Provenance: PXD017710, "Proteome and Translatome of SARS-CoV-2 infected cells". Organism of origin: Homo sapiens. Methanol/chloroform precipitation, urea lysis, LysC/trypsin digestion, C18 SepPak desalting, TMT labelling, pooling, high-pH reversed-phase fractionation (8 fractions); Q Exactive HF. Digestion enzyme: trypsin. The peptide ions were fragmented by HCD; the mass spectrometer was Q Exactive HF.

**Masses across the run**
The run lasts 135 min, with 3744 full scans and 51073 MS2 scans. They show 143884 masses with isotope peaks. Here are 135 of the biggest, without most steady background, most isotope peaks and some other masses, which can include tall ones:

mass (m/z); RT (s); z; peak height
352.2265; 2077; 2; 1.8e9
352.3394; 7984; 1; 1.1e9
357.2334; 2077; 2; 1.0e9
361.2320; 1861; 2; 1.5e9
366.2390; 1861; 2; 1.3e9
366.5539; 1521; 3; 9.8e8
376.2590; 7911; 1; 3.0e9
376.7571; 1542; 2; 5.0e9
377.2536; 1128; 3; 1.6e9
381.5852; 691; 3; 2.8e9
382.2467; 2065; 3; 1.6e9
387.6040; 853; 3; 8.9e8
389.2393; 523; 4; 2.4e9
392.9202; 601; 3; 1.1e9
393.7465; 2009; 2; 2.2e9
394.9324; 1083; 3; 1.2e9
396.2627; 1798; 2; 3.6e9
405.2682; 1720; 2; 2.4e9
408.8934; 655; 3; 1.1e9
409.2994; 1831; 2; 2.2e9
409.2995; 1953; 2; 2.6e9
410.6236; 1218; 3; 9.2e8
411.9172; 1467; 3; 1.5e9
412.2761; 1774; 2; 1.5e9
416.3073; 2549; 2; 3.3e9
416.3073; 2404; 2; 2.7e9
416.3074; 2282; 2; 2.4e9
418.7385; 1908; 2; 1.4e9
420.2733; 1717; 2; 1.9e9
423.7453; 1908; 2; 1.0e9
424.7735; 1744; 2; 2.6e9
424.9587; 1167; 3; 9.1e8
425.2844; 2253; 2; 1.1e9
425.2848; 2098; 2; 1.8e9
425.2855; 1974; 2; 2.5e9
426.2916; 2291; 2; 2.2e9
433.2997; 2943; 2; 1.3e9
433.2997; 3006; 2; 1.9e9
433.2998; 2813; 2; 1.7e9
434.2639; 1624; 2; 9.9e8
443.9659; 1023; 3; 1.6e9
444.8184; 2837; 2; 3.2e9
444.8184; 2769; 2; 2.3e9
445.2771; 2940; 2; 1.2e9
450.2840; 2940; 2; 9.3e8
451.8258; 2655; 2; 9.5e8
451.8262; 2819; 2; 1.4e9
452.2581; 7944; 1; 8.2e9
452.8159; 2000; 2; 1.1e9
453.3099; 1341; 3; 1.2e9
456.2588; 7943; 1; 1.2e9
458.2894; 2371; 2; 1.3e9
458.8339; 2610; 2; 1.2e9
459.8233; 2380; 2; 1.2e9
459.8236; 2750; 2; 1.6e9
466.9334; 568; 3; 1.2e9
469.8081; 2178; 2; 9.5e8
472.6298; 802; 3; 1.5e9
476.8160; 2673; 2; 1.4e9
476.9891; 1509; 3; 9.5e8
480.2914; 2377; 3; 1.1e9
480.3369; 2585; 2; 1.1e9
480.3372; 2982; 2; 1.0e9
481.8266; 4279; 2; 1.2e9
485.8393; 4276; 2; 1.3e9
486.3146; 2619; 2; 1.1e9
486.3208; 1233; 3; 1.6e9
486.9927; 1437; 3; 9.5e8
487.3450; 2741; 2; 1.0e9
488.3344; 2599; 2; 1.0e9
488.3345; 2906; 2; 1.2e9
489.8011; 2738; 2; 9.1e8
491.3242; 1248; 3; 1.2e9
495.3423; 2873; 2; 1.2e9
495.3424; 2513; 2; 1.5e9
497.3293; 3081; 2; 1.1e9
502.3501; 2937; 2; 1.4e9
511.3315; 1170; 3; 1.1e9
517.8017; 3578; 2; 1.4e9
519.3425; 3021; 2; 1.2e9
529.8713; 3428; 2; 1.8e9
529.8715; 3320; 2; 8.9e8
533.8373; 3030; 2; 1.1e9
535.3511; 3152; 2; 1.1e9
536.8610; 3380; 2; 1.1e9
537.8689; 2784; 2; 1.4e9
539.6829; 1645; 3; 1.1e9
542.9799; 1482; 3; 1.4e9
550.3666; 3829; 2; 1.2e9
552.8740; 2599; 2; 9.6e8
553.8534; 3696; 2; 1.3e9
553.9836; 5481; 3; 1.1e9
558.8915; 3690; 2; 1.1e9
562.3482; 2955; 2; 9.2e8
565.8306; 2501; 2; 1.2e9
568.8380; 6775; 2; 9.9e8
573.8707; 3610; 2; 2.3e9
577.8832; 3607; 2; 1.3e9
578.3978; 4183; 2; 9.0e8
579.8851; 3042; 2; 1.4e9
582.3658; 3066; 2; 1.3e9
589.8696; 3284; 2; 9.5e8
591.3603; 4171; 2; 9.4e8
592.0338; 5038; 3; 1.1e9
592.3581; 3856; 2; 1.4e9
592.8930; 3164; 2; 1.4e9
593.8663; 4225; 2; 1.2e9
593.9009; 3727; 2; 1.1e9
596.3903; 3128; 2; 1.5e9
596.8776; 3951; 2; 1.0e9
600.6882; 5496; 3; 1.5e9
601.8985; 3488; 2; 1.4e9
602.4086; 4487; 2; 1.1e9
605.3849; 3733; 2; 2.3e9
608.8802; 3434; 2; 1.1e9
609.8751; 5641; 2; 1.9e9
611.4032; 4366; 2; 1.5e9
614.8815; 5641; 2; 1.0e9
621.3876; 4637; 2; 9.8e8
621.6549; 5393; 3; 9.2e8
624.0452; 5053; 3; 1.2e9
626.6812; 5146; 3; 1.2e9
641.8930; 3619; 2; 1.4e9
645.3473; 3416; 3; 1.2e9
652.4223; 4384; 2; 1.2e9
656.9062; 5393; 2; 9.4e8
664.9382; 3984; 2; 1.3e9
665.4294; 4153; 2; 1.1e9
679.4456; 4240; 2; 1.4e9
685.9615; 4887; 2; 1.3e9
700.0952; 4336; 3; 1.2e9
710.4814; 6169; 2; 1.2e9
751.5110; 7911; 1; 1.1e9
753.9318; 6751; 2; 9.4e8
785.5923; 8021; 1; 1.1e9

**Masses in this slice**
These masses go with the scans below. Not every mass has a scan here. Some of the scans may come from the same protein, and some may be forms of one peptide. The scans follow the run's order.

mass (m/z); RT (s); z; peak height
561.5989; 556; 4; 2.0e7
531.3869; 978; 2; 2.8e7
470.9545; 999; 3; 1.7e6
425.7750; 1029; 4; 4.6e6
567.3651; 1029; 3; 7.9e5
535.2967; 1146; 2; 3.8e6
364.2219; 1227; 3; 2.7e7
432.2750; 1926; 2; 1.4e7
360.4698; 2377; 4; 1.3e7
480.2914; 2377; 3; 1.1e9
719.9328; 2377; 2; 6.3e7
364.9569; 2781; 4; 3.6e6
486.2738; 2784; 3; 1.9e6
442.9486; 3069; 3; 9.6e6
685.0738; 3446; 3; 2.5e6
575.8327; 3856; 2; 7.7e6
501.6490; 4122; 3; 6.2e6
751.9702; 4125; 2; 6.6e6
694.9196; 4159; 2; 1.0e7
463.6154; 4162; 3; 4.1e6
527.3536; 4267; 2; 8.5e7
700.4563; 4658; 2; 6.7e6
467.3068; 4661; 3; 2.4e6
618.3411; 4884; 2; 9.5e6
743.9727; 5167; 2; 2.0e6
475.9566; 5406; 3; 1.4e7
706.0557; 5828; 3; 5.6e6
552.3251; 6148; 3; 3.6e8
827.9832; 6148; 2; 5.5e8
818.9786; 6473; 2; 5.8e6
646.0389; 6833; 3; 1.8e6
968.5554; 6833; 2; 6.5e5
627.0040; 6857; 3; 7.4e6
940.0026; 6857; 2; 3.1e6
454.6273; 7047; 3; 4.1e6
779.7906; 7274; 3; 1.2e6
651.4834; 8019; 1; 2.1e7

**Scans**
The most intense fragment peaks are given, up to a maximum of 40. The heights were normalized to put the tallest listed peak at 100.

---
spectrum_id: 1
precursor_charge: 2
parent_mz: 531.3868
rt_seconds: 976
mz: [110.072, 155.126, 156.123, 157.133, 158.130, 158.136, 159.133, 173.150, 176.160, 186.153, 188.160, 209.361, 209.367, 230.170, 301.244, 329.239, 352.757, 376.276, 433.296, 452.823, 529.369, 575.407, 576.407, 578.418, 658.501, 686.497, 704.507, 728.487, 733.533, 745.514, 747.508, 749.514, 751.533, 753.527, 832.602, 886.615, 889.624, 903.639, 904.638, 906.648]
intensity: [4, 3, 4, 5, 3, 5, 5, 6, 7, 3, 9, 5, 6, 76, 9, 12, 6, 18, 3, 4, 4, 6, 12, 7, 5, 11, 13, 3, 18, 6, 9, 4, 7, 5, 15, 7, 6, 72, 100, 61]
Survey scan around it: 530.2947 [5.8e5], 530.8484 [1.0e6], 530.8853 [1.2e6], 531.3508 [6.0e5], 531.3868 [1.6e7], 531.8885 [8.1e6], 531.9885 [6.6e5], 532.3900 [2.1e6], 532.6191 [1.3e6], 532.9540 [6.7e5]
Fragment annotation: none made
Call: no confident match

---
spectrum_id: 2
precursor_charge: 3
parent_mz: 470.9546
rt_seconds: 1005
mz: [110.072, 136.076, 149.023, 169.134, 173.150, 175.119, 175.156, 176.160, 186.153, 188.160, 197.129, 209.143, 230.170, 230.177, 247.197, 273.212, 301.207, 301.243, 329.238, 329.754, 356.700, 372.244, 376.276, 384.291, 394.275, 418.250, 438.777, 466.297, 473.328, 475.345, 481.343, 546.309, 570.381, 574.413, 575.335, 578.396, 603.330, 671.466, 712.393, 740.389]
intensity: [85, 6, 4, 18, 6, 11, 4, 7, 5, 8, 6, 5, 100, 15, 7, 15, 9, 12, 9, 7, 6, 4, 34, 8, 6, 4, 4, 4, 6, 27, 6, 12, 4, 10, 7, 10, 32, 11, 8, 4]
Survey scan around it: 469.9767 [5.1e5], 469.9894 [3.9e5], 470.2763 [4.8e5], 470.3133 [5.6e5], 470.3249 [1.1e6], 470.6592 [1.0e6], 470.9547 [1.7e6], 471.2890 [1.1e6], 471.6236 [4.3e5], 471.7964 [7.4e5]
Fragment annotation: immonium H = 110.072 | PV-CO internal = 169.134 | PV internal = 197.129 | intact tag = 230.170 | a1+ = 273.212 | b1+ = 301.207 | y1+ = 376.276 | y2+ = 475.345 | b4+ = 546.309 | y3+ = 574.413 | a5+ = 575.335 | b5+ = 603.330 | y4+ = 671.466 | a6+ = 712.393 | b6+ = 740.389
Call: (tmt)-ASTGGHPVVK(tmt)
Confidence: secure
Protein: Nuclear factor of activated T-cells, cytoplasmic 3 (NFATC3, Q12968)

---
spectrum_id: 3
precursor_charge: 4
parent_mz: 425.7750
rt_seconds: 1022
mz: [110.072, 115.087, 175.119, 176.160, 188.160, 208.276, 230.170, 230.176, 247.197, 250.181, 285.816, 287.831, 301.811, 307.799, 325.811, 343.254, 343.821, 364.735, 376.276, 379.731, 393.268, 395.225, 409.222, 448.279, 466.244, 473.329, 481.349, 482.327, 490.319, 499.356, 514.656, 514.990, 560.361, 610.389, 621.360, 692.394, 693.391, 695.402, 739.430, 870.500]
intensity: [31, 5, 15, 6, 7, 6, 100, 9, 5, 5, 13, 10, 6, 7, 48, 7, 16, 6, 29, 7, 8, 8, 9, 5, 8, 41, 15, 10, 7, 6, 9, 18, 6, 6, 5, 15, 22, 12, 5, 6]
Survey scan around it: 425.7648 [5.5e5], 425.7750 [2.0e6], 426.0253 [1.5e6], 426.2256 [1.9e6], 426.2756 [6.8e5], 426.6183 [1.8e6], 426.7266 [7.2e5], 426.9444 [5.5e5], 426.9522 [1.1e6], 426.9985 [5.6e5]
Fragment annotation: intact tag = 230.170 | b2++ = 250.181 | b1+ = 343.254 | y1+ = 376.276 | y2+ = 473.329 | b2-H2O+ = 481.349 | b2-NH3+ = 482.327 | b2+ = 499.356 | b3-NH3+ = 610.389 | b4-NH3+ = 739.430 | b5+ = 870.500
Call: (tmt)-LRQENK(tmt)PK(tmt)
Confidence: secure
Protein: Abscission/NoCut checkpoint regulator (ZFYVE19, Q96K21)

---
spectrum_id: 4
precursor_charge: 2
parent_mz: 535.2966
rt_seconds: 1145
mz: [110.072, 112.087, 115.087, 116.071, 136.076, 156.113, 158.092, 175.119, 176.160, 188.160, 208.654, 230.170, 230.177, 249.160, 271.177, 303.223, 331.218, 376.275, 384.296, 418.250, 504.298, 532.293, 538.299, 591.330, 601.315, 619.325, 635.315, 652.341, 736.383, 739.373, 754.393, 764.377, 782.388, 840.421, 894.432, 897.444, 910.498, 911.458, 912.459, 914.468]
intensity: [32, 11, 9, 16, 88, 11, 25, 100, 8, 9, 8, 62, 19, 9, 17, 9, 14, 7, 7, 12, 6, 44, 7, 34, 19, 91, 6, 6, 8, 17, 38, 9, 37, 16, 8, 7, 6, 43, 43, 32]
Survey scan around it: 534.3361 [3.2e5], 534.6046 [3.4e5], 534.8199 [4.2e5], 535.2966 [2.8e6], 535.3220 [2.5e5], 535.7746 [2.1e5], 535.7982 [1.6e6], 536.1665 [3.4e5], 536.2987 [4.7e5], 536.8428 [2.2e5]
Fragment annotation: immonium R-NH3 = 112.087 | immonium Y = 136.076 | y1-NH3+ = 158.092 | y1+ = 175.119 | intact tag = 230.170 | y2-NH3+ = 271.177 | a1+ = 303.223 | b1+ = 331.218 | b2+ = 418.250 | a3+ = 504.298 | b3+ = 532.293 | y4+ = 538.299 | a4+ = 591.330 | b4-H2O+ = 601.315 | b4+ = 619.325 | y5-NH3+ = 635.315 | y5+ = 652.341 | y6+ = 739.373 | a5+ = 754.393 | b5-H2O+ = 764.377 | b5+ = 782.388
Call: (tmt)-TSNSYLR
Confidence: secure
Protein: AP-1 complex subunit gamma-1 (AP1G1, O43747)

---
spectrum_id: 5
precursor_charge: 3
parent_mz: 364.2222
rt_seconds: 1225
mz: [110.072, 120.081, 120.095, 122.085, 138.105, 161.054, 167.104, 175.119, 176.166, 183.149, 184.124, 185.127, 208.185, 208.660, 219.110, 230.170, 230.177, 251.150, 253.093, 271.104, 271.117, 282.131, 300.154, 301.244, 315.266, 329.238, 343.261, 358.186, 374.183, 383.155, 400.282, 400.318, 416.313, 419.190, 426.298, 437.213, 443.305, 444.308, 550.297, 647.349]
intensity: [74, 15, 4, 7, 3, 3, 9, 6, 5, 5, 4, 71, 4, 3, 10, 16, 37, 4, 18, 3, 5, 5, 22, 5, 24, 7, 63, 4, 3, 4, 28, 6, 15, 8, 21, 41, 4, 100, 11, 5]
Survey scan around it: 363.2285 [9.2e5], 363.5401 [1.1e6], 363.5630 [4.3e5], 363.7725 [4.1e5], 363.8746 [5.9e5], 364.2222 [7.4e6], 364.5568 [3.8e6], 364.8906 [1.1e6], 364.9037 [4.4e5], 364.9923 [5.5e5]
Fragment annotation: immonium F = 120.081 | y1+ = 175.119 | y3++ = 219.110 | intact tag = 230.170 | a2+ = 416.313 | b2-H2O+ = 426.298 | y3+ = 437.213 | b2+ = 444.308 | y5+ = 647.349
Call: (tmt)-ITLPDFR
Confidence: uncertain
Next best: (tmt)-ITPLDFR (outside chance)
Protein: Apolipoprotein B-100 (APOB, P04114), if the peptide is right

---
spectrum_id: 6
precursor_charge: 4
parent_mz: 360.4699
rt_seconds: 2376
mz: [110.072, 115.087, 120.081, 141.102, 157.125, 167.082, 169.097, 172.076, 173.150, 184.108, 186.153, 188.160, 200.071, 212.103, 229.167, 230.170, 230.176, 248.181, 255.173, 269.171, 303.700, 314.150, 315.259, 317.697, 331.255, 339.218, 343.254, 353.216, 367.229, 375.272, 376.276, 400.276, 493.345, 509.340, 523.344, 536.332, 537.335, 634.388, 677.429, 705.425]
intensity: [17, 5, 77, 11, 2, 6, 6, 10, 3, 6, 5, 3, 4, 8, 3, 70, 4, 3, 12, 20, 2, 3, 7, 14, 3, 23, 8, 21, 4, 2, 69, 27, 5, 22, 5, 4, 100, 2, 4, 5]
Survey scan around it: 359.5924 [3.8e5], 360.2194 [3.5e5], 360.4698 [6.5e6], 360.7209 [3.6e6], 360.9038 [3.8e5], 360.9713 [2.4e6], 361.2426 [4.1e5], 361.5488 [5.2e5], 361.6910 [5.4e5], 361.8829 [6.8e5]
Fragment annotation: immonium H = 110.072 | immonium F = 120.081 | PA-CO internal = 141.102 | PA internal = 169.097 | PN-CO internal = 184.108 | PN internal = 212.103 | intact tag = 230.170 | b3++ = 269.171 | a1+ = 315.259 | b4++ = 317.697 | b1+ = 343.254 | b5++ = 353.216 | y1+ = 376.276 | b2+ = 400.276 | a3+ = 509.340 | y2+ = 523.344 | b3+ = 537.335 | b4+ = 634.388 | a5+ = 677.429 | b5+ = 705.425
Call: (tmt)-IGHPAPNFK(tmt)
Confidence: secure
Protein: Peroxiredoxin-1 (PRDX1, Q06830)

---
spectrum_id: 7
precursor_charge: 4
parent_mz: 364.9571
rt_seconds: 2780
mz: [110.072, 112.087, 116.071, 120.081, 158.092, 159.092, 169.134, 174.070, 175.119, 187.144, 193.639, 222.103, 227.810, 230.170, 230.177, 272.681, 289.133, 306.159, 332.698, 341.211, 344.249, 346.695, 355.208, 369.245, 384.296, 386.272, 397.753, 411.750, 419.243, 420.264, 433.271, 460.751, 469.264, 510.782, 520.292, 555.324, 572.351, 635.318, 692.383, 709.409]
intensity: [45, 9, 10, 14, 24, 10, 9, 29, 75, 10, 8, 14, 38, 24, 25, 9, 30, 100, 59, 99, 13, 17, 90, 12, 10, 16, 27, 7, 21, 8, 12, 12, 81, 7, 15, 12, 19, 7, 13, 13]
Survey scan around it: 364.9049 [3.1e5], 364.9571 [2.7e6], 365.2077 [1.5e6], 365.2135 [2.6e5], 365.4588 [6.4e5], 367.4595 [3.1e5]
Fragment annotation: immonium H = 110.072 | immonium R-NH3 = 112.087 | y1-NH3+ = 158.092 | immonium W = 159.092 | y1+ = 175.119 | b1++ = 193.639 | intact tag = 230.170 | y2-NH3+ = 289.133 | y2+ = 306.159 | b3-NH3++ = 346.695 | b3++ = 355.208 | b1+ = 386.272 | b4++ = 411.750 | y3+ = 419.243 | b5-NH3++ = 460.751 | b5++ = 469.264 | b6-H2O++ = 510.782 | y4+ = 520.292 | b2-NH3+ = 555.324 | b2+ = 572.351 | y5+ = 635.318 | b3-NH3+ = 692.383 | b3+ = 709.409
Call: (tmt)-RWHIDTIMR
Confidence: secure
Protein: AP-1 complex subunit gamma-1 (AP1G1, O43747)

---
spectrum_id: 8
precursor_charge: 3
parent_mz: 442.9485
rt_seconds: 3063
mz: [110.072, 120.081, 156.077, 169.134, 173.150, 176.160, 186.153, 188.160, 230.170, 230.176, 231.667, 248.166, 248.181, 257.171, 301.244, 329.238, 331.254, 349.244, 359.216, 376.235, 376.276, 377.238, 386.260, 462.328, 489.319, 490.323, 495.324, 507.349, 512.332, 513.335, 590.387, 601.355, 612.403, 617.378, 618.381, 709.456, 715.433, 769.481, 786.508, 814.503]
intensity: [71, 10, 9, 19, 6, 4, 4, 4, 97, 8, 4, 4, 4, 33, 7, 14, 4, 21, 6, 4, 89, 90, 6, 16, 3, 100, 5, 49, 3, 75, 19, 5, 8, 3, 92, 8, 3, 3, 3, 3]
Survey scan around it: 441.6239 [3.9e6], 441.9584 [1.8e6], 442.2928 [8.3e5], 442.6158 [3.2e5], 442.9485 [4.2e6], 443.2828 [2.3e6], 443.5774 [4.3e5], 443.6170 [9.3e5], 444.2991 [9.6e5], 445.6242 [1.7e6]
Fragment annotation: immonium H = 110.072 | immonium F = 120.081 | intact tag = 230.170 | y2++ = 257.171 | a1+ = 349.244 | y1+ = 376.276 | b1+ = 377.238 | a2+ = 462.328 | b2+ = 490.323 | y2-H2O+ = 495.324 | y2+ = 513.335 | a3+ = 590.387 | b3-NH3+ = 601.355 | y3+ = 612.403 | b3+ = 618.381 | y4+ = 709.456 | b4+ = 715.433 | a5+ = 786.508 | b5+ = 814.503
Call: (tmt)-FLQPVHK(tmt)
Confidence: secure
Protein: Protein transport protein Sec23B (SEC23B, Q15437)

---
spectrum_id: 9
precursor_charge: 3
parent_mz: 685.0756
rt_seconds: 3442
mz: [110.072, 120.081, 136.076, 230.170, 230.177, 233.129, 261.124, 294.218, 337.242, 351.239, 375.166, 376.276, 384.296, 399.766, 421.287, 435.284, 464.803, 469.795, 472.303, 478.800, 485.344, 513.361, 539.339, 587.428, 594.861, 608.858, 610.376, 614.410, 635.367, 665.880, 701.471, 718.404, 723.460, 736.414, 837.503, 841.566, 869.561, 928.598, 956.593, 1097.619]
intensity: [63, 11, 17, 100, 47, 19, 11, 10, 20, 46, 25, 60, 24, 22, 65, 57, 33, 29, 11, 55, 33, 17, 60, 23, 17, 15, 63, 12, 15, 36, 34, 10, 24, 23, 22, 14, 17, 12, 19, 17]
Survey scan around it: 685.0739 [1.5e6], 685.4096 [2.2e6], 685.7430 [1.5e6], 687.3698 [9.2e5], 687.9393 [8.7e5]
Fragment annotation: immonium Y = 136.076 | intact tag = 230.170 | PY-CO internal = 233.129 | PY internal = 261.124 | b1++ = 294.218 | b2++ = 351.239 | PYN internal = 375.166 | y1+ = 376.276 | b3++ = 399.766 | b4++ = 435.284 | b5-H2O++ = 469.795 | b5++ = 478.800 | y2+ = 539.339 | b1+ = 587.428 | b7++ = 608.858 | y3+ = 610.376 | b8++ = 665.880 | b2+ = 701.471 | y4+ = 723.460 | y5+ = 837.503 | a4+ = 841.566 | b4+ = 869.561 | a5+ = 928.598 | b5+ = 956.593 | y7+ = 1097.619
Call: (tmt)-K(tmt)NPASPYNLAYK(tmt)
Confidence: secure
Protein: Renin receptor (ATP6AP2, O75787)

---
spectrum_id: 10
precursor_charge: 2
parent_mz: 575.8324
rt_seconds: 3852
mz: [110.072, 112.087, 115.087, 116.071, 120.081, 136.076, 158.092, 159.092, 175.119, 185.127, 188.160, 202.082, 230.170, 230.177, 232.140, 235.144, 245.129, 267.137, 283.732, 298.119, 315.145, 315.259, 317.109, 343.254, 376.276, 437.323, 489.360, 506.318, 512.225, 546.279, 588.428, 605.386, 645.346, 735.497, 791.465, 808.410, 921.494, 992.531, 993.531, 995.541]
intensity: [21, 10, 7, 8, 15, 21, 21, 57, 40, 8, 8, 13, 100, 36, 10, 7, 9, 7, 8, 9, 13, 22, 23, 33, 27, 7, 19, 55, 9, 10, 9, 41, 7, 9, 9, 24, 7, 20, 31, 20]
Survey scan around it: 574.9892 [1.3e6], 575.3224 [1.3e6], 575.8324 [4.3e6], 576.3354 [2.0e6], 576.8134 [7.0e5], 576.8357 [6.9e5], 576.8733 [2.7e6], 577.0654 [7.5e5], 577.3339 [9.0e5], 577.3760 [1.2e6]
Fragment annotation: immonium R-NH3 = 112.087 | immonium Y = 136.076 | y1-NH3+ = 158.092 | immonium W = 159.092 | y1+ = 175.119 | intact tag = 230.170 | y2+ = 232.140 | WQ internal = 315.145 | a1+ = 315.259 | b1+ = 343.254 | b2+ = 506.318 | y4+ = 546.279 | b3+ = 605.386 | y5+ = 645.346 | b4+ = 791.465 | y6+ = 808.410
Call: (tmt)-IYVWQGR
Confidence: secure
Protein: Villin-like protein (VILL, O15195)

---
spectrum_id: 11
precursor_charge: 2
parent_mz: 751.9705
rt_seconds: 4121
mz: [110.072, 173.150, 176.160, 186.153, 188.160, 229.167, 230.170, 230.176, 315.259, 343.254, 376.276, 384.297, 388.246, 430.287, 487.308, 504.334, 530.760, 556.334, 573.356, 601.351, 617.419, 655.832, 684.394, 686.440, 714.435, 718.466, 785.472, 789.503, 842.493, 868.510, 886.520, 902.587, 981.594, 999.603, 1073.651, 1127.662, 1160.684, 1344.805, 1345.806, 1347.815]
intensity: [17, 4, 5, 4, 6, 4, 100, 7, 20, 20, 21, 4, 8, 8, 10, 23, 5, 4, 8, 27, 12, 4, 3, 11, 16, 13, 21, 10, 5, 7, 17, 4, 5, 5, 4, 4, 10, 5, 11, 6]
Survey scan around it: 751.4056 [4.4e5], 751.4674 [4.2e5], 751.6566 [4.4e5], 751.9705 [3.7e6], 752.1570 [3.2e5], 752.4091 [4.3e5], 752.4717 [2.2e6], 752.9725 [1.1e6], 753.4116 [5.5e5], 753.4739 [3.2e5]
Fragment annotation: intact tag = 230.170 | a1+ = 315.259 | b1+ = 343.254 | y1+ = 376.276 | b2+ = 430.287 | b3+ = 487.308 | y2+ = 504.334 | a4+ = 573.356 | b4+ = 601.351 | y3+ = 617.419 | a5+ = 686.440 | b5+ = 714.435 | y4+ = 718.466 | b6+ = 785.472 | y5+ = 789.503 | b7-H2O+ = 868.510 | b7+ = 886.520 | y6+ = 902.587 | b8-H2O+ = 981.594 | b8+ = 999.603 | y8+ = 1073.651 | b9+ = 1127.662 | y9+ = 1160.684
Call: (tmt)-ISGNLATIQK(tmt)
Confidence: secure
Protein: Rho GTPase-activating protein 27 (ARHGAP27, Q6ZUM4)

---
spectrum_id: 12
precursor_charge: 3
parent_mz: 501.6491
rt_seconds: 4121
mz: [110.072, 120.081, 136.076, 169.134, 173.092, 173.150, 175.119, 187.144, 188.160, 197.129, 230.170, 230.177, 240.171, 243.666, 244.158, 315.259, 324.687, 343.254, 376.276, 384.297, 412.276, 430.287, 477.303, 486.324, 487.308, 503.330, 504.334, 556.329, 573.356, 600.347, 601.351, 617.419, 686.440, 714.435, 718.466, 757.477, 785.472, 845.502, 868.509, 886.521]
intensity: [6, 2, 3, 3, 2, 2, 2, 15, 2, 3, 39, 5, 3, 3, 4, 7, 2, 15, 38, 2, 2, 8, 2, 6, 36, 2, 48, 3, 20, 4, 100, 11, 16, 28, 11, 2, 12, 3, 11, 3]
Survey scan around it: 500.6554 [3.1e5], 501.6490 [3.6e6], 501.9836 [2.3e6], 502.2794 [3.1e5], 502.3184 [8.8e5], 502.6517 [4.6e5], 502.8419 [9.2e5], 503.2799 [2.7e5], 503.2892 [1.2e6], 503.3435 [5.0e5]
The same neutral mass as scan 11, in a different charge state and at about the same time. Recurring here: scan 11's b4+, b5+, b6+, b7+, y1+, y2+, y3+ and y4+.
Fragment annotation: AT internal = 173.092 | intact tag = 230.170 | y2-NH3++ = 244.158 | a1+ = 315.259 | b1+ = 343.254 | y1+ = 376.276 | b2-H2O+ = 412.276 | b2+ = 430.287 | y2-H2O+ = 486.324 | b3+ = 487.308 | y2+ = 504.334 | a4+ = 573.356 | b4+ = 601.351 | y3+ = 617.419 | a5+ = 686.440 | b5+ = 714.435 | y4+ = 718.466 | a6+ = 757.477 | b6+ = 785.472 | b7-H2O+ = 868.509 | b7+ = 886.521
Call: (tmt)-ISGNLATIQK(tmt)
Confidence: secure
Protein: Rho GTPase-activating protein 27 (ARHGAP27, Q6ZUM4)

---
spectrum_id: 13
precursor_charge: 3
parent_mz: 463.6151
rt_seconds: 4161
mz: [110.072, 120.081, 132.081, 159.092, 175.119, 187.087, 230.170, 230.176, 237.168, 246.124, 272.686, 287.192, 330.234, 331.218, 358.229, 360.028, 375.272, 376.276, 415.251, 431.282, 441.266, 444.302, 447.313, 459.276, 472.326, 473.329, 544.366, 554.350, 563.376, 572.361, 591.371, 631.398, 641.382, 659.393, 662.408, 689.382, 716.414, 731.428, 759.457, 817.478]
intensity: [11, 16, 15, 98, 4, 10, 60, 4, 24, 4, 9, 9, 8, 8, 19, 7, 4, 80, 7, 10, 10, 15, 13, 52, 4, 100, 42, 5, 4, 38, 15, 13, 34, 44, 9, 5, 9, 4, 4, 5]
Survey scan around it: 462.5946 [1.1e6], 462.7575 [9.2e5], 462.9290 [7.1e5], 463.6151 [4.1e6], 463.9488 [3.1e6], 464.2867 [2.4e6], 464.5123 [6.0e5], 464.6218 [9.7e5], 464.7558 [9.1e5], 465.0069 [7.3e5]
Fragment annotation: immonium W = 159.092 | intact tag = 230.170 | y2++ = 237.168 | y3++ = 272.686 | b1+ = 287.192 | a2+ = 330.234 | b2+ = 358.229 | y1+ = 376.276 | a3+ = 431.282 | b3-H2O+ = 441.266 | b3+ = 459.276 | y2+ = 473.329 | y3+ = 544.366 | b4-H2O+ = 554.350 | b4+ = 572.361 | a5+ = 631.398 | b5-H2O+ = 641.382 | b5+ = 659.393 | y5+ = 817.478
Call: (tmt)-GATLSWAPK(tmt)
Confidence: secure
Protein: Rho GTPase-activating protein 27 (ARHGAP27, Q6ZUM4)

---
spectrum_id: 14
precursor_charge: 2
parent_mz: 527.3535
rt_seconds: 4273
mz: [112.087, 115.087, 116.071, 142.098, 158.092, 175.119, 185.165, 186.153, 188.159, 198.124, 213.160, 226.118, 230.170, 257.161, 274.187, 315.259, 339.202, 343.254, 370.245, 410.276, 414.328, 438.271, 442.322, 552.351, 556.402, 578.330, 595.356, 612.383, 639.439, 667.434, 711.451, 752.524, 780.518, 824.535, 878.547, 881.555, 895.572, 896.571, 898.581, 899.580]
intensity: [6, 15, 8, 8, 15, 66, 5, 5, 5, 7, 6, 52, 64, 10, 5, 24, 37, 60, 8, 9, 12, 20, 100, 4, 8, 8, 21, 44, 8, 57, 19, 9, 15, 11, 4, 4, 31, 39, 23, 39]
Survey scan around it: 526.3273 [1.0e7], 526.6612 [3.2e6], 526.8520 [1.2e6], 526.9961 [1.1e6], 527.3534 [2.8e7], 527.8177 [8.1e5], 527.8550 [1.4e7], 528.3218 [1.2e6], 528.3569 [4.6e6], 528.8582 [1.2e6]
Fragment annotation: immonium R-NH3 = 112.087 | y1-NH3+ = 158.092 | y1+ = 175.119 | LV-CO internal = 185.165 | PQ-CO internal = 198.124 | LV internal = 213.160 | PQ internal = 226.118 | intact tag = 230.170 | y2-NH3+ = 257.161 | y2+ = 274.187 | a1+ = 315.259 | PQL internal = 339.202 | b1+ = 343.254 | y3-NH3+ = 370.245 | a2+ = 414.328 | VPQL internal = 438.271 | b2+ = 442.322 | y5-NH3+ = 595.356 | y5+ = 612.383 | a4+ = 639.439 | b4+ = 667.434 | y6+ = 711.451 | a5+ = 752.524 | b5+ = 780.518
Call: (tmt)-LVPQLVR
Confidence: secure
Protein: AP-1 complex subunit gamma-1 (AP1G1, O43747)

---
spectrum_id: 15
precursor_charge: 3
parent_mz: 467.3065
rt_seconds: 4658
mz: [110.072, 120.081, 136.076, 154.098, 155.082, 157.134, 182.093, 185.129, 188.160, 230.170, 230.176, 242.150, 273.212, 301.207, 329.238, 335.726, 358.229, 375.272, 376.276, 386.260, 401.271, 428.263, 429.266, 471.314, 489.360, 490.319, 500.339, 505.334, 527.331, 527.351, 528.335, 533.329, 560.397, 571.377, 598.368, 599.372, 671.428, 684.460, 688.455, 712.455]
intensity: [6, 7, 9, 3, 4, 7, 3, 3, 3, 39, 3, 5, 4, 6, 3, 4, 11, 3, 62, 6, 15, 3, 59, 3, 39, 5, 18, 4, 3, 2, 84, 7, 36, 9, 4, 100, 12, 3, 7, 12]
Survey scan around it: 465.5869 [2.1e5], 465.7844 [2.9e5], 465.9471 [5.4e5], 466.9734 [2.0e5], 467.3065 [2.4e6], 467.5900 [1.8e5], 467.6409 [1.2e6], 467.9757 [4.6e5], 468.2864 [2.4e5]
Fragment annotation: AL-CO internal = 157.134 | AL internal = 185.129 | intact tag = 230.170 | LQ internal = 242.150 | a1+ = 273.212 | b1+ = 301.207 | b2+ = 358.229 | y1+ = 376.276 | y5++ = 401.271 | b3+ = 429.266 | y2+ = 489.360 | a4+ = 500.339 | b4+ = 528.335 | y3+ = 560.397 | a5+ = 571.377 | b5+ = 599.372 | y4-NH3+ = 671.428 | a6+ = 684.460 | y4+ = 688.455 | b6+ = 712.455
Call: (tmt)-AGAVALQALK(tmt)
Confidence: secure
Protein: Villin-like protein (VILL, O15195)

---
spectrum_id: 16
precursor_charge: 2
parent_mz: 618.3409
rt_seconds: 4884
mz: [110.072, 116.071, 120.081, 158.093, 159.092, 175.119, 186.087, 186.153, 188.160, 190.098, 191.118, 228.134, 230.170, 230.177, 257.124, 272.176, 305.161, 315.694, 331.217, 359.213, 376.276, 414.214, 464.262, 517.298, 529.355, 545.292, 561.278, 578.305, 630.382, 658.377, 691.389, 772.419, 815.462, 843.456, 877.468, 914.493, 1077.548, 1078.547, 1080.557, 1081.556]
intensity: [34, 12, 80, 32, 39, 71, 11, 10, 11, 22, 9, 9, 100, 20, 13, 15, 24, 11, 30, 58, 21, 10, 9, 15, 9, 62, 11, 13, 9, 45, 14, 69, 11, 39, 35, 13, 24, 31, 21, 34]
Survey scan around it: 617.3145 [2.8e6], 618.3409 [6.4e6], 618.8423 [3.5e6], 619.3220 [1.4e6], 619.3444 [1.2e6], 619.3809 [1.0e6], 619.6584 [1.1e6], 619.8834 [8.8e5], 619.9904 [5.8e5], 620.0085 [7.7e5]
Fragment annotation: immonium F = 120.081 | y1-NH3+ = 158.093 | immonium W = 159.092 | y1+ = 175.119 | NA internal = 186.087 | IN internal = 228.134 | intact tag = 230.170 | NAA internal = 257.124 | y2-NH3+ = 305.161 | a1+ = 331.217 | b1+ = 359.213 | WIN internal = 414.214 | y4+ = 464.262 | a2+ = 517.298 | b2+ = 545.292 | y5-NH3+ = 561.278 | y5+ = 578.305 | a3+ = 630.382 | b3+ = 658.377 | y6+ = 691.389 | b4+ = 772.419 | a5+ = 815.462 | b5+ = 843.456 | y7+ = 877.468 | b6+ = 914.493
Call: (tmt)-EWINAAFR
Confidence: secure
Protein: Conserved oligomeric Golgi complex subunit 7 (COG7, P83436)

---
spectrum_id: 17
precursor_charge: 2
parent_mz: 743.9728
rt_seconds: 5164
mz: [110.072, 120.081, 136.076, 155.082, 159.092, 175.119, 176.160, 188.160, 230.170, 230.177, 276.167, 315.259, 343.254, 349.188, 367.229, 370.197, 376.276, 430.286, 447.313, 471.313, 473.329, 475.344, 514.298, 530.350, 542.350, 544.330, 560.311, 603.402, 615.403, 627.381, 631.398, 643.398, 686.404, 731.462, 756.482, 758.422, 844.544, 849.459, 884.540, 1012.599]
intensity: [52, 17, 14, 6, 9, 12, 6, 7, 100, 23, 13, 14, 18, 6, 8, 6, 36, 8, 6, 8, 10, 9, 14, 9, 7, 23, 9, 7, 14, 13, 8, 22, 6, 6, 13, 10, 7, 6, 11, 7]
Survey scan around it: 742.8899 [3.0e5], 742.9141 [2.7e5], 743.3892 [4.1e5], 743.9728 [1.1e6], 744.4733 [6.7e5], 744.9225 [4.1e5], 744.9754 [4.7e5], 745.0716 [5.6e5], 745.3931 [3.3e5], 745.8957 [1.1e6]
Fragment annotation: intact tag = 230.170 | a1+ = 315.259 | b1+ = 343.254 | y1+ = 376.276 | b2+ = 430.286 | y2+ = 475.344 | b3+ = 544.330 | y3+ = 603.402 | a4+ = 615.403 | b4+ = 643.398 | y4+ = 731.462 | b5+ = 756.482 | y5+ = 844.544 | b6+ = 884.540 | b7+ = 1012.599
Call: (tmt)-LSNVLQQVK(tmt)
Confidence: secure
Protein: Apolipoprotein B-100 (APOB, P04114)

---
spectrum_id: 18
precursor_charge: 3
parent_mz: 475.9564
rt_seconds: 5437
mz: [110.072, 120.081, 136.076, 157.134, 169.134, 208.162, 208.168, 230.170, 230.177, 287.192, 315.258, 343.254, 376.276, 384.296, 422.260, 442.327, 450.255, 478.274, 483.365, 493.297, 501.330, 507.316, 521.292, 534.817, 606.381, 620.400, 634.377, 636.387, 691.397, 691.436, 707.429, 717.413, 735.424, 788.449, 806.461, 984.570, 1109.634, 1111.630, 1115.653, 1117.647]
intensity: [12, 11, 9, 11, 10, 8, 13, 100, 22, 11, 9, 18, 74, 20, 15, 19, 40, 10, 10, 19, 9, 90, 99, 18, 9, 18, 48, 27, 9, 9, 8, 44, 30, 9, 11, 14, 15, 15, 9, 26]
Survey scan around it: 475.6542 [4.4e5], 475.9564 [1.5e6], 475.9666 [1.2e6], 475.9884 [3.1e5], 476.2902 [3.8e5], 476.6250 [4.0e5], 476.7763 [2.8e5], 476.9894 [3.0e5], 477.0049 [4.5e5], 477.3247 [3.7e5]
Fragment annotation: immonium Y = 136.076 | intact tag = 230.170 | b1+ = 287.192 | y1+ = 376.276 | a2+ = 422.260 | b2+ = 450.255 | a3+ = 493.297 | y2+ = 507.316 | b3+ = 521.292 | a4+ = 606.381 | y3+ = 620.400 | b4+ = 634.377 | y4+ = 691.436 | a5+ = 707.429 | b5-H2O+ = 717.413 | b5+ = 735.424 | b6-H2O+ = 788.449 | b6+ = 806.461
Call: (tmt)-GYALTAIMK(tmt)
Confidence: uncertain
Next best: (tmt)-GYALTALMK(tmt) (outside chance)
Protein: AP-1 complex subunit gamma-1 (AP1G1, O43747) (or a close relative)

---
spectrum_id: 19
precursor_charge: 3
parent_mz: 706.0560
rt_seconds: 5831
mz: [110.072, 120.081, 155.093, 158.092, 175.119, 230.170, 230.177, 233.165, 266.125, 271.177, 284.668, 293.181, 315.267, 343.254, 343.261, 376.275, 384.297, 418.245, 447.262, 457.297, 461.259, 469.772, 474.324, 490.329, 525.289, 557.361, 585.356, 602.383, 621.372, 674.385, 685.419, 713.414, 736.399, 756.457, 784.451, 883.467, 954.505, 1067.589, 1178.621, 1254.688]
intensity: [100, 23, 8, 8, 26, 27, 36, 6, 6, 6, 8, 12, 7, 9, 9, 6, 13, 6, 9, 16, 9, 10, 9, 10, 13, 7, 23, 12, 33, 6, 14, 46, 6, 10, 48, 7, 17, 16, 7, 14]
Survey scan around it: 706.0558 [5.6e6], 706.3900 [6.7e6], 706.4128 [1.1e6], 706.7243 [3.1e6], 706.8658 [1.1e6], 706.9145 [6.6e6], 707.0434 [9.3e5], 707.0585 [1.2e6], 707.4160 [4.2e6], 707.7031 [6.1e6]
Fragment annotation: immonium H = 110.072 | immonium F = 120.081 | y1-NH3+ = 158.092 | y1+ = 175.119 | intact tag = 230.170 | HQ internal = 266.125 | y2-NH3+ = 271.177 | b1+ = 343.254 | y3-NH3+ = 418.245 | SVFL internal = 447.262 | b2+ = 457.297 | b6++ = 461.259 | b7++ = 525.289 | a3+ = 557.361 | b3+ = 585.356 | y5+ = 621.372 | a4+ = 685.419 | b4+ = 713.414 | y6+ = 736.399 | a5+ = 756.457 | b5+ = 784.451 | y7+ = 883.467 | y8+ = 954.505 | y9+ = 1067.589 | y10-NH3+ = 1178.621
Call: (tmt)-LNQQAHQLAFDSVFLR
Confidence: secure
Protein: Conserved oligomeric Golgi complex subunit 7 (COG7, P83436)

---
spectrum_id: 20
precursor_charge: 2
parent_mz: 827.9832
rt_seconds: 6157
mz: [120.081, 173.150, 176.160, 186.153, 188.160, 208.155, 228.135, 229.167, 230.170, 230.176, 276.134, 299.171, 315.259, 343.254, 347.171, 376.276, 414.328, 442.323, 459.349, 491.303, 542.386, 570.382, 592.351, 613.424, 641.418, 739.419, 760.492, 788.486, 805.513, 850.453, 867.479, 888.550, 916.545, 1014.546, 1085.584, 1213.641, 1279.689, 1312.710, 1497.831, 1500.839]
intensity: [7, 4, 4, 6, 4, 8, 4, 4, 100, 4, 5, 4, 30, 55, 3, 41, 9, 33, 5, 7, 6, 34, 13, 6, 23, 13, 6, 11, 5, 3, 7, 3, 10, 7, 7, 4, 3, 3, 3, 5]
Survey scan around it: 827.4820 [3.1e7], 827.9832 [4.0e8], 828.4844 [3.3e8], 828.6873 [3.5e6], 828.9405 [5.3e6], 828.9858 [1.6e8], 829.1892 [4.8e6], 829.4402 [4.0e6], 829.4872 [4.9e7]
Fragment annotation: immonium F = 120.081 | VQ internal = 228.135 | intact tag = 230.170 | FQ internal = 276.134 | VQA internal = 299.171 | a1+ = 315.259 | b1+ = 343.254 | QAF internal = 347.171 | y1+ = 376.276 | a2+ = 414.328 | b2+ = 442.323 | y2+ = 491.303 | a3+ = 542.386 | b3+ = 570.382 | y3+ = 592.351 | a4+ = 613.424 | b4+ = 641.418 | y4+ = 739.419 | a5+ = 760.492 | b5+ = 788.486 | y5-NH3+ = 850.453 | y5+ = 867.479 | a6+ = 888.550 | b6+ = 916.545 | y6+ = 1014.546 | y7+ = 1085.584 | y8+ = 1213.641 | b9+ = 1279.689 | y9+ = 1312.710
Call: (tmt)-LVQAFQFTDK(tmt)
Confidence: secure
Protein: Peroxiredoxin-1 (PRDX1, Q06830)

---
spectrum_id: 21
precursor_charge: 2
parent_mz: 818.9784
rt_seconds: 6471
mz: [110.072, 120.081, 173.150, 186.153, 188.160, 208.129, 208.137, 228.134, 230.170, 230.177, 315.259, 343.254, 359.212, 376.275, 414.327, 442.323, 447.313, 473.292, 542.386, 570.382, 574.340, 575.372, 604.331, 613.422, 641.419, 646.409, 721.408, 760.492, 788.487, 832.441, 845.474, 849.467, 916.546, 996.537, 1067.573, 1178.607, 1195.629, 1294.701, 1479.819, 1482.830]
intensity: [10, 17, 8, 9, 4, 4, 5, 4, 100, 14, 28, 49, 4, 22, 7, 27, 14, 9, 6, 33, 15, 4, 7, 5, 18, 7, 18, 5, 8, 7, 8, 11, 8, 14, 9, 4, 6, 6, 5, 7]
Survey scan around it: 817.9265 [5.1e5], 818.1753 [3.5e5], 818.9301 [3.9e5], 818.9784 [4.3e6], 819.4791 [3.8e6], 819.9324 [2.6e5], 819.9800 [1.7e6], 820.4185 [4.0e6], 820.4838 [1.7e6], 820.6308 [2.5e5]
Against scan 20, the neutral mass is about 18.01 Da lighter. Shared peaks include scan 20's b1+, b2+, b3+, b4+, b5+, b6+ and y1+. Moved by the same mass: scan 20's y2+ to 473.292, y3+ to 574.340, y4+ to 721.408, y5+ to 849.467, y6+ to 996.537.
Fragment annotation: immonium F = 120.081 | VQ internal = 228.134 | intact tag = 230.170 | a1+ = 315.259 | b1+ = 343.254 | y1+ = 376.275 | a2+ = 414.327 | b2+ = 442.323 | y2+ = 473.292 | a3+ = 542.386 | b3+ = 570.382 | y3+ = 574.340 | a4+ = 613.422 | b4+ = 641.419 | y4+ = 721.408 | a5+ = 760.492 | b5+ = 788.487 | y5-NH3+ = 832.441 | y5+ = 849.467 | b6+ = 916.546 | y6+ = 996.537 | y7+ = 1067.573 | y8-NH3+ = 1178.607 | y8+ = 1195.629 | y9+ = 1294.701
Call: (tmt)-LVQAFQFTD(-h2o)K(tmt)
Confidence: favoured
Next best: (tmt)-LVQAFQFT(-h2o)DK(tmt) (outside chance)
Protein: Peroxiredoxin-1 (PRDX1, Q06830)

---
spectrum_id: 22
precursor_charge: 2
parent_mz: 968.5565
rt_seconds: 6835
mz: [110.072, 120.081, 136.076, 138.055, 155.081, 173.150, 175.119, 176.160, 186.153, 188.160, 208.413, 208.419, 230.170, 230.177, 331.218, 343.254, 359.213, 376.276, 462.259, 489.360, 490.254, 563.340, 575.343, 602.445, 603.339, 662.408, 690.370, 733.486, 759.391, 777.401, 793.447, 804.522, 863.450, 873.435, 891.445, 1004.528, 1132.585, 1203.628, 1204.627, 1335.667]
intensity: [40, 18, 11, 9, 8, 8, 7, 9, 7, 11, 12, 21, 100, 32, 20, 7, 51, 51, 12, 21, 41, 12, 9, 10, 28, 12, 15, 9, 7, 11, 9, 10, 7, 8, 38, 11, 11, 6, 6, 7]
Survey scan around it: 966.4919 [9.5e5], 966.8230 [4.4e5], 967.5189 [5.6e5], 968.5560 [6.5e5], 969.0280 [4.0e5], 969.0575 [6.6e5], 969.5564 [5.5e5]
Fragment annotation: intact tag = 230.170 | a1+ = 331.218 | b1+ = 359.213 | y1+ = 376.276 | a2+ = 462.259 | y2+ = 489.360 | b2+ = 490.254 | a3+ = 575.343 | y3+ = 602.445 | b3+ = 603.339 | b4+ = 690.370 | y4+ = 733.486 | b5-H2O+ = 759.391 | b5+ = 777.401 | y5+ = 804.522 | a6+ = 863.450 | b6-H2O+ = 873.435 | b6+ = 891.445 | b7+ = 1004.528 | b8+ = 1132.585 | b9+ = 1203.628 | b9+ iso1 = 1204.627
Call: (tmt)-EMISSNIQAMIIK(tmt)
Confidence: secure
Protein: Diphthine--ammonia ligase (DPH6, Q7L8W6)

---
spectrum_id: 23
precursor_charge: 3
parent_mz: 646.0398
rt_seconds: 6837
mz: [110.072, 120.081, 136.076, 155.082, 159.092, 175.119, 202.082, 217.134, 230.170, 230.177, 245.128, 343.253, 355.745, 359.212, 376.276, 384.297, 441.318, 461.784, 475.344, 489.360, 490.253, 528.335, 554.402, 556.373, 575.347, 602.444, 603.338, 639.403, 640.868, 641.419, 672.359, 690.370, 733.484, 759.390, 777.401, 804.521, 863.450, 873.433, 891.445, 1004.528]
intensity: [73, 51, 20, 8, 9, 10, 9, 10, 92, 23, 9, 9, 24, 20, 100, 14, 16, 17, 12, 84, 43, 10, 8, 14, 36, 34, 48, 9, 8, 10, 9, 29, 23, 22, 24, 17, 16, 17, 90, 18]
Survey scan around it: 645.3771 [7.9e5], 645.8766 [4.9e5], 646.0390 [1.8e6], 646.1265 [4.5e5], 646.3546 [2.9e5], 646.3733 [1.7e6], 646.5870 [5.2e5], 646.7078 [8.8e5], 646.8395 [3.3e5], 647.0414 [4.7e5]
The same neutral mass as scan 22, at another charge and at about the same time. Recurring here: scan 22's b5+, b6+, b7+, y1+, y2+, y3+, y4+ and y5+.
Fragment annotation: SN internal = 202.082 | intact tag = 230.170 | b1+ = 359.212 | y1+ = 376.276 | y2+ = 489.360 | b2+ = 490.253 | a3+ = 575.347 | y3+ = 602.444 | b3+ = 603.338 | b4-H2O+ = 672.359 | b4+ = 690.370 | y4+ = 733.484 | b5-H2O+ = 759.390 | b5+ = 777.401 | y5+ = 804.521 | a6+ = 863.450 | b6-H2O+ = 873.433 | b6+ = 891.445 | b7+ = 1004.528
Call: (tmt)-EMISSNIQAMIIK(tmt)
Confidence: secure
Protein: Diphthine--ammonia ligase (DPH6, Q7L8W6)

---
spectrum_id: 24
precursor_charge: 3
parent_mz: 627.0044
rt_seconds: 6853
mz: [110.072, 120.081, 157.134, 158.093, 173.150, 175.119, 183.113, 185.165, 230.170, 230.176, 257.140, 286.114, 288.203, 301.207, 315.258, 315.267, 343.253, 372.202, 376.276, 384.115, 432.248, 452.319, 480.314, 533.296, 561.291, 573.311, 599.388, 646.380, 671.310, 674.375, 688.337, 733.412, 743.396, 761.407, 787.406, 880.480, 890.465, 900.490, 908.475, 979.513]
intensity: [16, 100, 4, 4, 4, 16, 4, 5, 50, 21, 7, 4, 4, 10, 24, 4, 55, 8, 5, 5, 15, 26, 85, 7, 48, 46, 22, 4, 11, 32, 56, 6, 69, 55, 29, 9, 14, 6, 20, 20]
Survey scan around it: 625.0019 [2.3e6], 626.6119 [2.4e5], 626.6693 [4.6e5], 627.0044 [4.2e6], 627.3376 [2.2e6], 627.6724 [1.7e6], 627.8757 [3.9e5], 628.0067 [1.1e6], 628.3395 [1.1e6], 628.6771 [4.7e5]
Fragment annotation: immonium F = 120.081 | y1-NH3+ = 158.093 | y1+ = 175.119 | intact tag = 230.170 | GNN internal = 286.114 | y2+ = 288.203 | b1+ = 301.207 | b2+ = 432.248 | a3+ = 533.296 | b3+ = 561.291 | y5+ = 573.311 | a4+ = 646.380 | y6-NH3+ = 671.310 | b4+ = 674.375 | y6+ = 688.337 | a5+ = 733.412 | b5-H2O+ = 743.396 | b5+ = 761.407 | y7+ = 787.406 | a6+ = 880.480 | b6-H2O+ = 890.465 | y8+ = 900.490 | b6+ = 908.475 | b7+ = 979.513
Call: (tmt)-AMELSFALVN(deam)GNNIR
Confidence: secure
Protein: AP-1 complex subunit gamma-1 (AP1G1, O43747)

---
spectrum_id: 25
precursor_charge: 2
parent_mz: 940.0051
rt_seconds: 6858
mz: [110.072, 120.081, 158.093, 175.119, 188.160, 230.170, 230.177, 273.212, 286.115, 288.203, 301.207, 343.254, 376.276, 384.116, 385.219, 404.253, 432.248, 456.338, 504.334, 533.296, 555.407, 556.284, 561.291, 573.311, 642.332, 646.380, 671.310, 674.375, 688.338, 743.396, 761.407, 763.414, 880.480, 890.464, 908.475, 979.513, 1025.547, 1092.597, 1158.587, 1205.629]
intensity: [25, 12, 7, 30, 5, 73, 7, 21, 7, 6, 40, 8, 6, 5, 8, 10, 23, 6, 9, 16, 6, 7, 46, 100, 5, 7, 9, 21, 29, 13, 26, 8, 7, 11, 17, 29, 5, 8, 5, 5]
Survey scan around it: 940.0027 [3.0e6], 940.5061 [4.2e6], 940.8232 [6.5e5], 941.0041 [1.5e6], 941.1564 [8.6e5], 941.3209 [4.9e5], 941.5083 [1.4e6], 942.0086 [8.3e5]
The same neutral mass as scan 24, in a different charge state and at about the same time. Recurring here: that scan's b4+, b5+, b6+, b7+, y1+, y2+, y5+ and y6+.
Fragment annotation: immonium F = 120.081 | y1-NH3+ = 158.093 | y1+ = 175.119 | intact tag = 230.170 | a1+ = 273.212 | GNN internal = 286.115 | y2+ = 288.203 | b1+ = 301.207 | y3-NH3+ = 385.219 | a2+ = 404.253 | b2+ = 432.248 | a3+ = 533.296 | y5-NH3+ = 556.284 | b3+ = 561.291 | y5+ = 573.311 | a4+ = 646.380 | y6-NH3+ = 671.310 | b4+ = 674.375 | y6+ = 688.338 | b5-H2O+ = 743.396 | b5+ = 761.407 | a6+ = 880.480 | b6-H2O+ = 890.464 | b6+ = 908.475 | b7+ = 979.513 | b8+ = 1092.597 | y11+ = 1205.629
Call: (tmt)-AMELSFALVN(deam)GNNIR
Confidence: secure
Protein: AP-1 complex subunit gamma-1 (AP1G1, O43747)

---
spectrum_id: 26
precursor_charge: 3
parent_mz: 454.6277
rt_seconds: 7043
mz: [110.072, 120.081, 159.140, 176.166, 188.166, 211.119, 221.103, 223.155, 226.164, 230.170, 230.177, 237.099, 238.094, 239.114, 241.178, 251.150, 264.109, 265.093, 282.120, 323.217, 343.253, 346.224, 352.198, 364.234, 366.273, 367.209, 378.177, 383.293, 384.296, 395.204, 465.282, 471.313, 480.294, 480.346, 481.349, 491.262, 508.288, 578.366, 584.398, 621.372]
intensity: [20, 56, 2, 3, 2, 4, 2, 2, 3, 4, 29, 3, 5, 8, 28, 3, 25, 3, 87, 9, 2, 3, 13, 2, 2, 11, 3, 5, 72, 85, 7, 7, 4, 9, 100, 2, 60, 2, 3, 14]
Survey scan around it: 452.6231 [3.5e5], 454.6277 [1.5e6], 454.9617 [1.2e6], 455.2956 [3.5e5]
Fragment annotation: none made
Call: unknown

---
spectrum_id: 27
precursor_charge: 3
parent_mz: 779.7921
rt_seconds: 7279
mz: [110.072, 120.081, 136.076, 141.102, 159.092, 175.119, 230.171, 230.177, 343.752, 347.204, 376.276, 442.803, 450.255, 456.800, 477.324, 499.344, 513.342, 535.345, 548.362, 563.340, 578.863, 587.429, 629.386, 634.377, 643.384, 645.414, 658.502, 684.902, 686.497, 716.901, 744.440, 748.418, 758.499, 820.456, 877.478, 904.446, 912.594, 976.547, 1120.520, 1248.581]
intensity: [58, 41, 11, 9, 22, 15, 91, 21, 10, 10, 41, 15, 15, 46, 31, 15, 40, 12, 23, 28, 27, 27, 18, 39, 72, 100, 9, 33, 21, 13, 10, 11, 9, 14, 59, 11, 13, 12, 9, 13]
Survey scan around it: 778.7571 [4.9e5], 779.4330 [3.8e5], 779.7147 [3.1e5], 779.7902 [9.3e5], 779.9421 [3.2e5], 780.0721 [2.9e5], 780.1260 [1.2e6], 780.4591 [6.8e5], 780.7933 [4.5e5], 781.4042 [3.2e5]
Fragment annotation: immonium F = 120.081 | intact tag = 230.171 | b2++ = 343.752 | y1+ = 376.276 | b4++ = 456.800 | y2+ = 477.324 | b5++ = 513.342 | y3+ = 548.362 | b6++ = 578.863 | b1+ = 587.429 | b7-H2O++ = 634.377 | b7++ = 643.384 | y4+ = 645.414 | a2+ = 658.502 | b2+ = 686.497 | b8++ = 716.901 | y5+ = 758.499 | b4+ = 912.594
Call: (tmt)-K(tmt)VPELMEM(ox)FLPATK(tmt)
Confidence: secure
Protein: AP-1 complex subunit gamma-1 (AP1G1, O43747)

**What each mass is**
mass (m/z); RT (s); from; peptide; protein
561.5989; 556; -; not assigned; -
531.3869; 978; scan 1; not assigned; -
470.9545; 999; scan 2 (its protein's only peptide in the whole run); (tmt)-ASTGGHPVVK(tmt); NFATC3 (rests on one peptide)
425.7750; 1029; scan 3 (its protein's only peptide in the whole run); (tmt)-LRQENK(tmt)PK(tmt); ZFYVE19 (rests on one peptide)
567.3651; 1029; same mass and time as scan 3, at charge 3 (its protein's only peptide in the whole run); (tmt)-LRQENK(tmt)PK(tmt); ZFYVE19 (rests on one peptide)
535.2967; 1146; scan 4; (tmt)-TSNSYLR; AP1G1
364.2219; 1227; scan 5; (tmt)-ITLPDFR (uncertain); APOB, if the peptide is right
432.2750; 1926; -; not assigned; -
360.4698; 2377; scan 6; (tmt)-IGHPAPNFK(tmt); PRDX1
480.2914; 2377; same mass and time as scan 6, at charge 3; (tmt)-IGHPAPNFK(tmt); PRDX1
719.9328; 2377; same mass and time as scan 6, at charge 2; (tmt)-IGHPAPNFK(tmt); PRDX1
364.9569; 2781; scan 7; (tmt)-RWHIDTIMR; AP1G1
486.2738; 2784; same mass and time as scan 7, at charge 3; (tmt)-RWHIDTIMR; AP1G1
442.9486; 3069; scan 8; (tmt)-FLQPVHK(tmt); SEC23B
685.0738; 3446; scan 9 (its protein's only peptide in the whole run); (tmt)-K(tmt)NPASPYNLAYK(tmt); ATP6AP2 (rests on one peptide)
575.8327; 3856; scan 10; (tmt)-IYVWQGR; VILL
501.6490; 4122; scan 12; (tmt)-ISGNLATIQK(tmt); ARHGAP27
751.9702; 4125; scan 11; (tmt)-ISGNLATIQK(tmt); ARHGAP27
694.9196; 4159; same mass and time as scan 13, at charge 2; (tmt)-GATLSWAPK(tmt); ARHGAP27
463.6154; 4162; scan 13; (tmt)-GATLSWAPK(tmt); ARHGAP27
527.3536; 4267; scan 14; (tmt)-LVPQLVR; AP1G1
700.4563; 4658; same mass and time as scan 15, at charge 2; (tmt)-AGAVALQALK(tmt); VILL
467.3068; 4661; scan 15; (tmt)-AGAVALQALK(tmt); VILL
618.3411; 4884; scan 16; (tmt)-EWINAAFR; COG7
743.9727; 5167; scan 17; (tmt)-LSNVLQQVK(tmt); APOB
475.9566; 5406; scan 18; (tmt)-GYALTAIMK(tmt) (I or L uncertain); AP1G1 (or a close relative)
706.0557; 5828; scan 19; (tmt)-LNQQAHQLAFDSVFLR; COG7
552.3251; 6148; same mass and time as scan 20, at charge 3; (tmt)-LVQAFQFTDK(tmt); PRDX1
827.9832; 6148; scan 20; (tmt)-LVQAFQFTDK(tmt); PRDX1
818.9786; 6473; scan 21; (tmt)-LVQAFQFTD(-h2o)K(tmt) (site uncertain); PRDX1
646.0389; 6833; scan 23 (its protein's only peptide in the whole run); (tmt)-EMISSNIQAMIIK(tmt); DPH6 (rests on one peptide)
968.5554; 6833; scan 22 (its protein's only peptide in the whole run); (tmt)-EMISSNIQAMIIK(tmt); DPH6 (rests on one peptide)
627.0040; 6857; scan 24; (tmt)-AMELSFALVN(deam)GNNIR; AP1G1
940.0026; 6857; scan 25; (tmt)-AMELSFALVN(deam)GNNIR; AP1G1
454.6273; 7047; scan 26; not assigned; -
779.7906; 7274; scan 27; (tmt)-K(tmt)VPELMEM(ox)FLPATK(tmt); AP1G1
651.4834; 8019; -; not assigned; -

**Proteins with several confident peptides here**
- Scans 4, 7, 14, 18, 24, 25 and 27: 6 peptides of AP-1 complex subunit gamma-1 (AP1G1, O43747). These scans cover residues 148-154, 167-180, 215-221, 365-379, 416-424 and 524-532 of its 822 residues. 1 of the peptides could also come from a close relative.
- Scans 6, 20 and 21: 2 peptides of Peroxiredoxin-1 (PRDX1, Q06830). These scans cover residues 8-16 and 159-168 of its 199 residues.
- Scans 10 and 15: 2 peptides of Villin-like protein (VILL, O15195). These scans cover residues 293-299 and 751-760 of its 856 residues.
- Scans 11, 12 and 13: 2 peptides of Rho GTPase-activating protein 27 (ARHGAP27, Q6ZUM4). These scans cover residues 563-571 and 734-743 of its 889 residues.
- Scans 16 and 19: 2 peptides of Conserved oligomeric Golgi complex subunit 7 (COG7, P83436). These scans cover residues 15-22 and 574-589 of its 770 residues.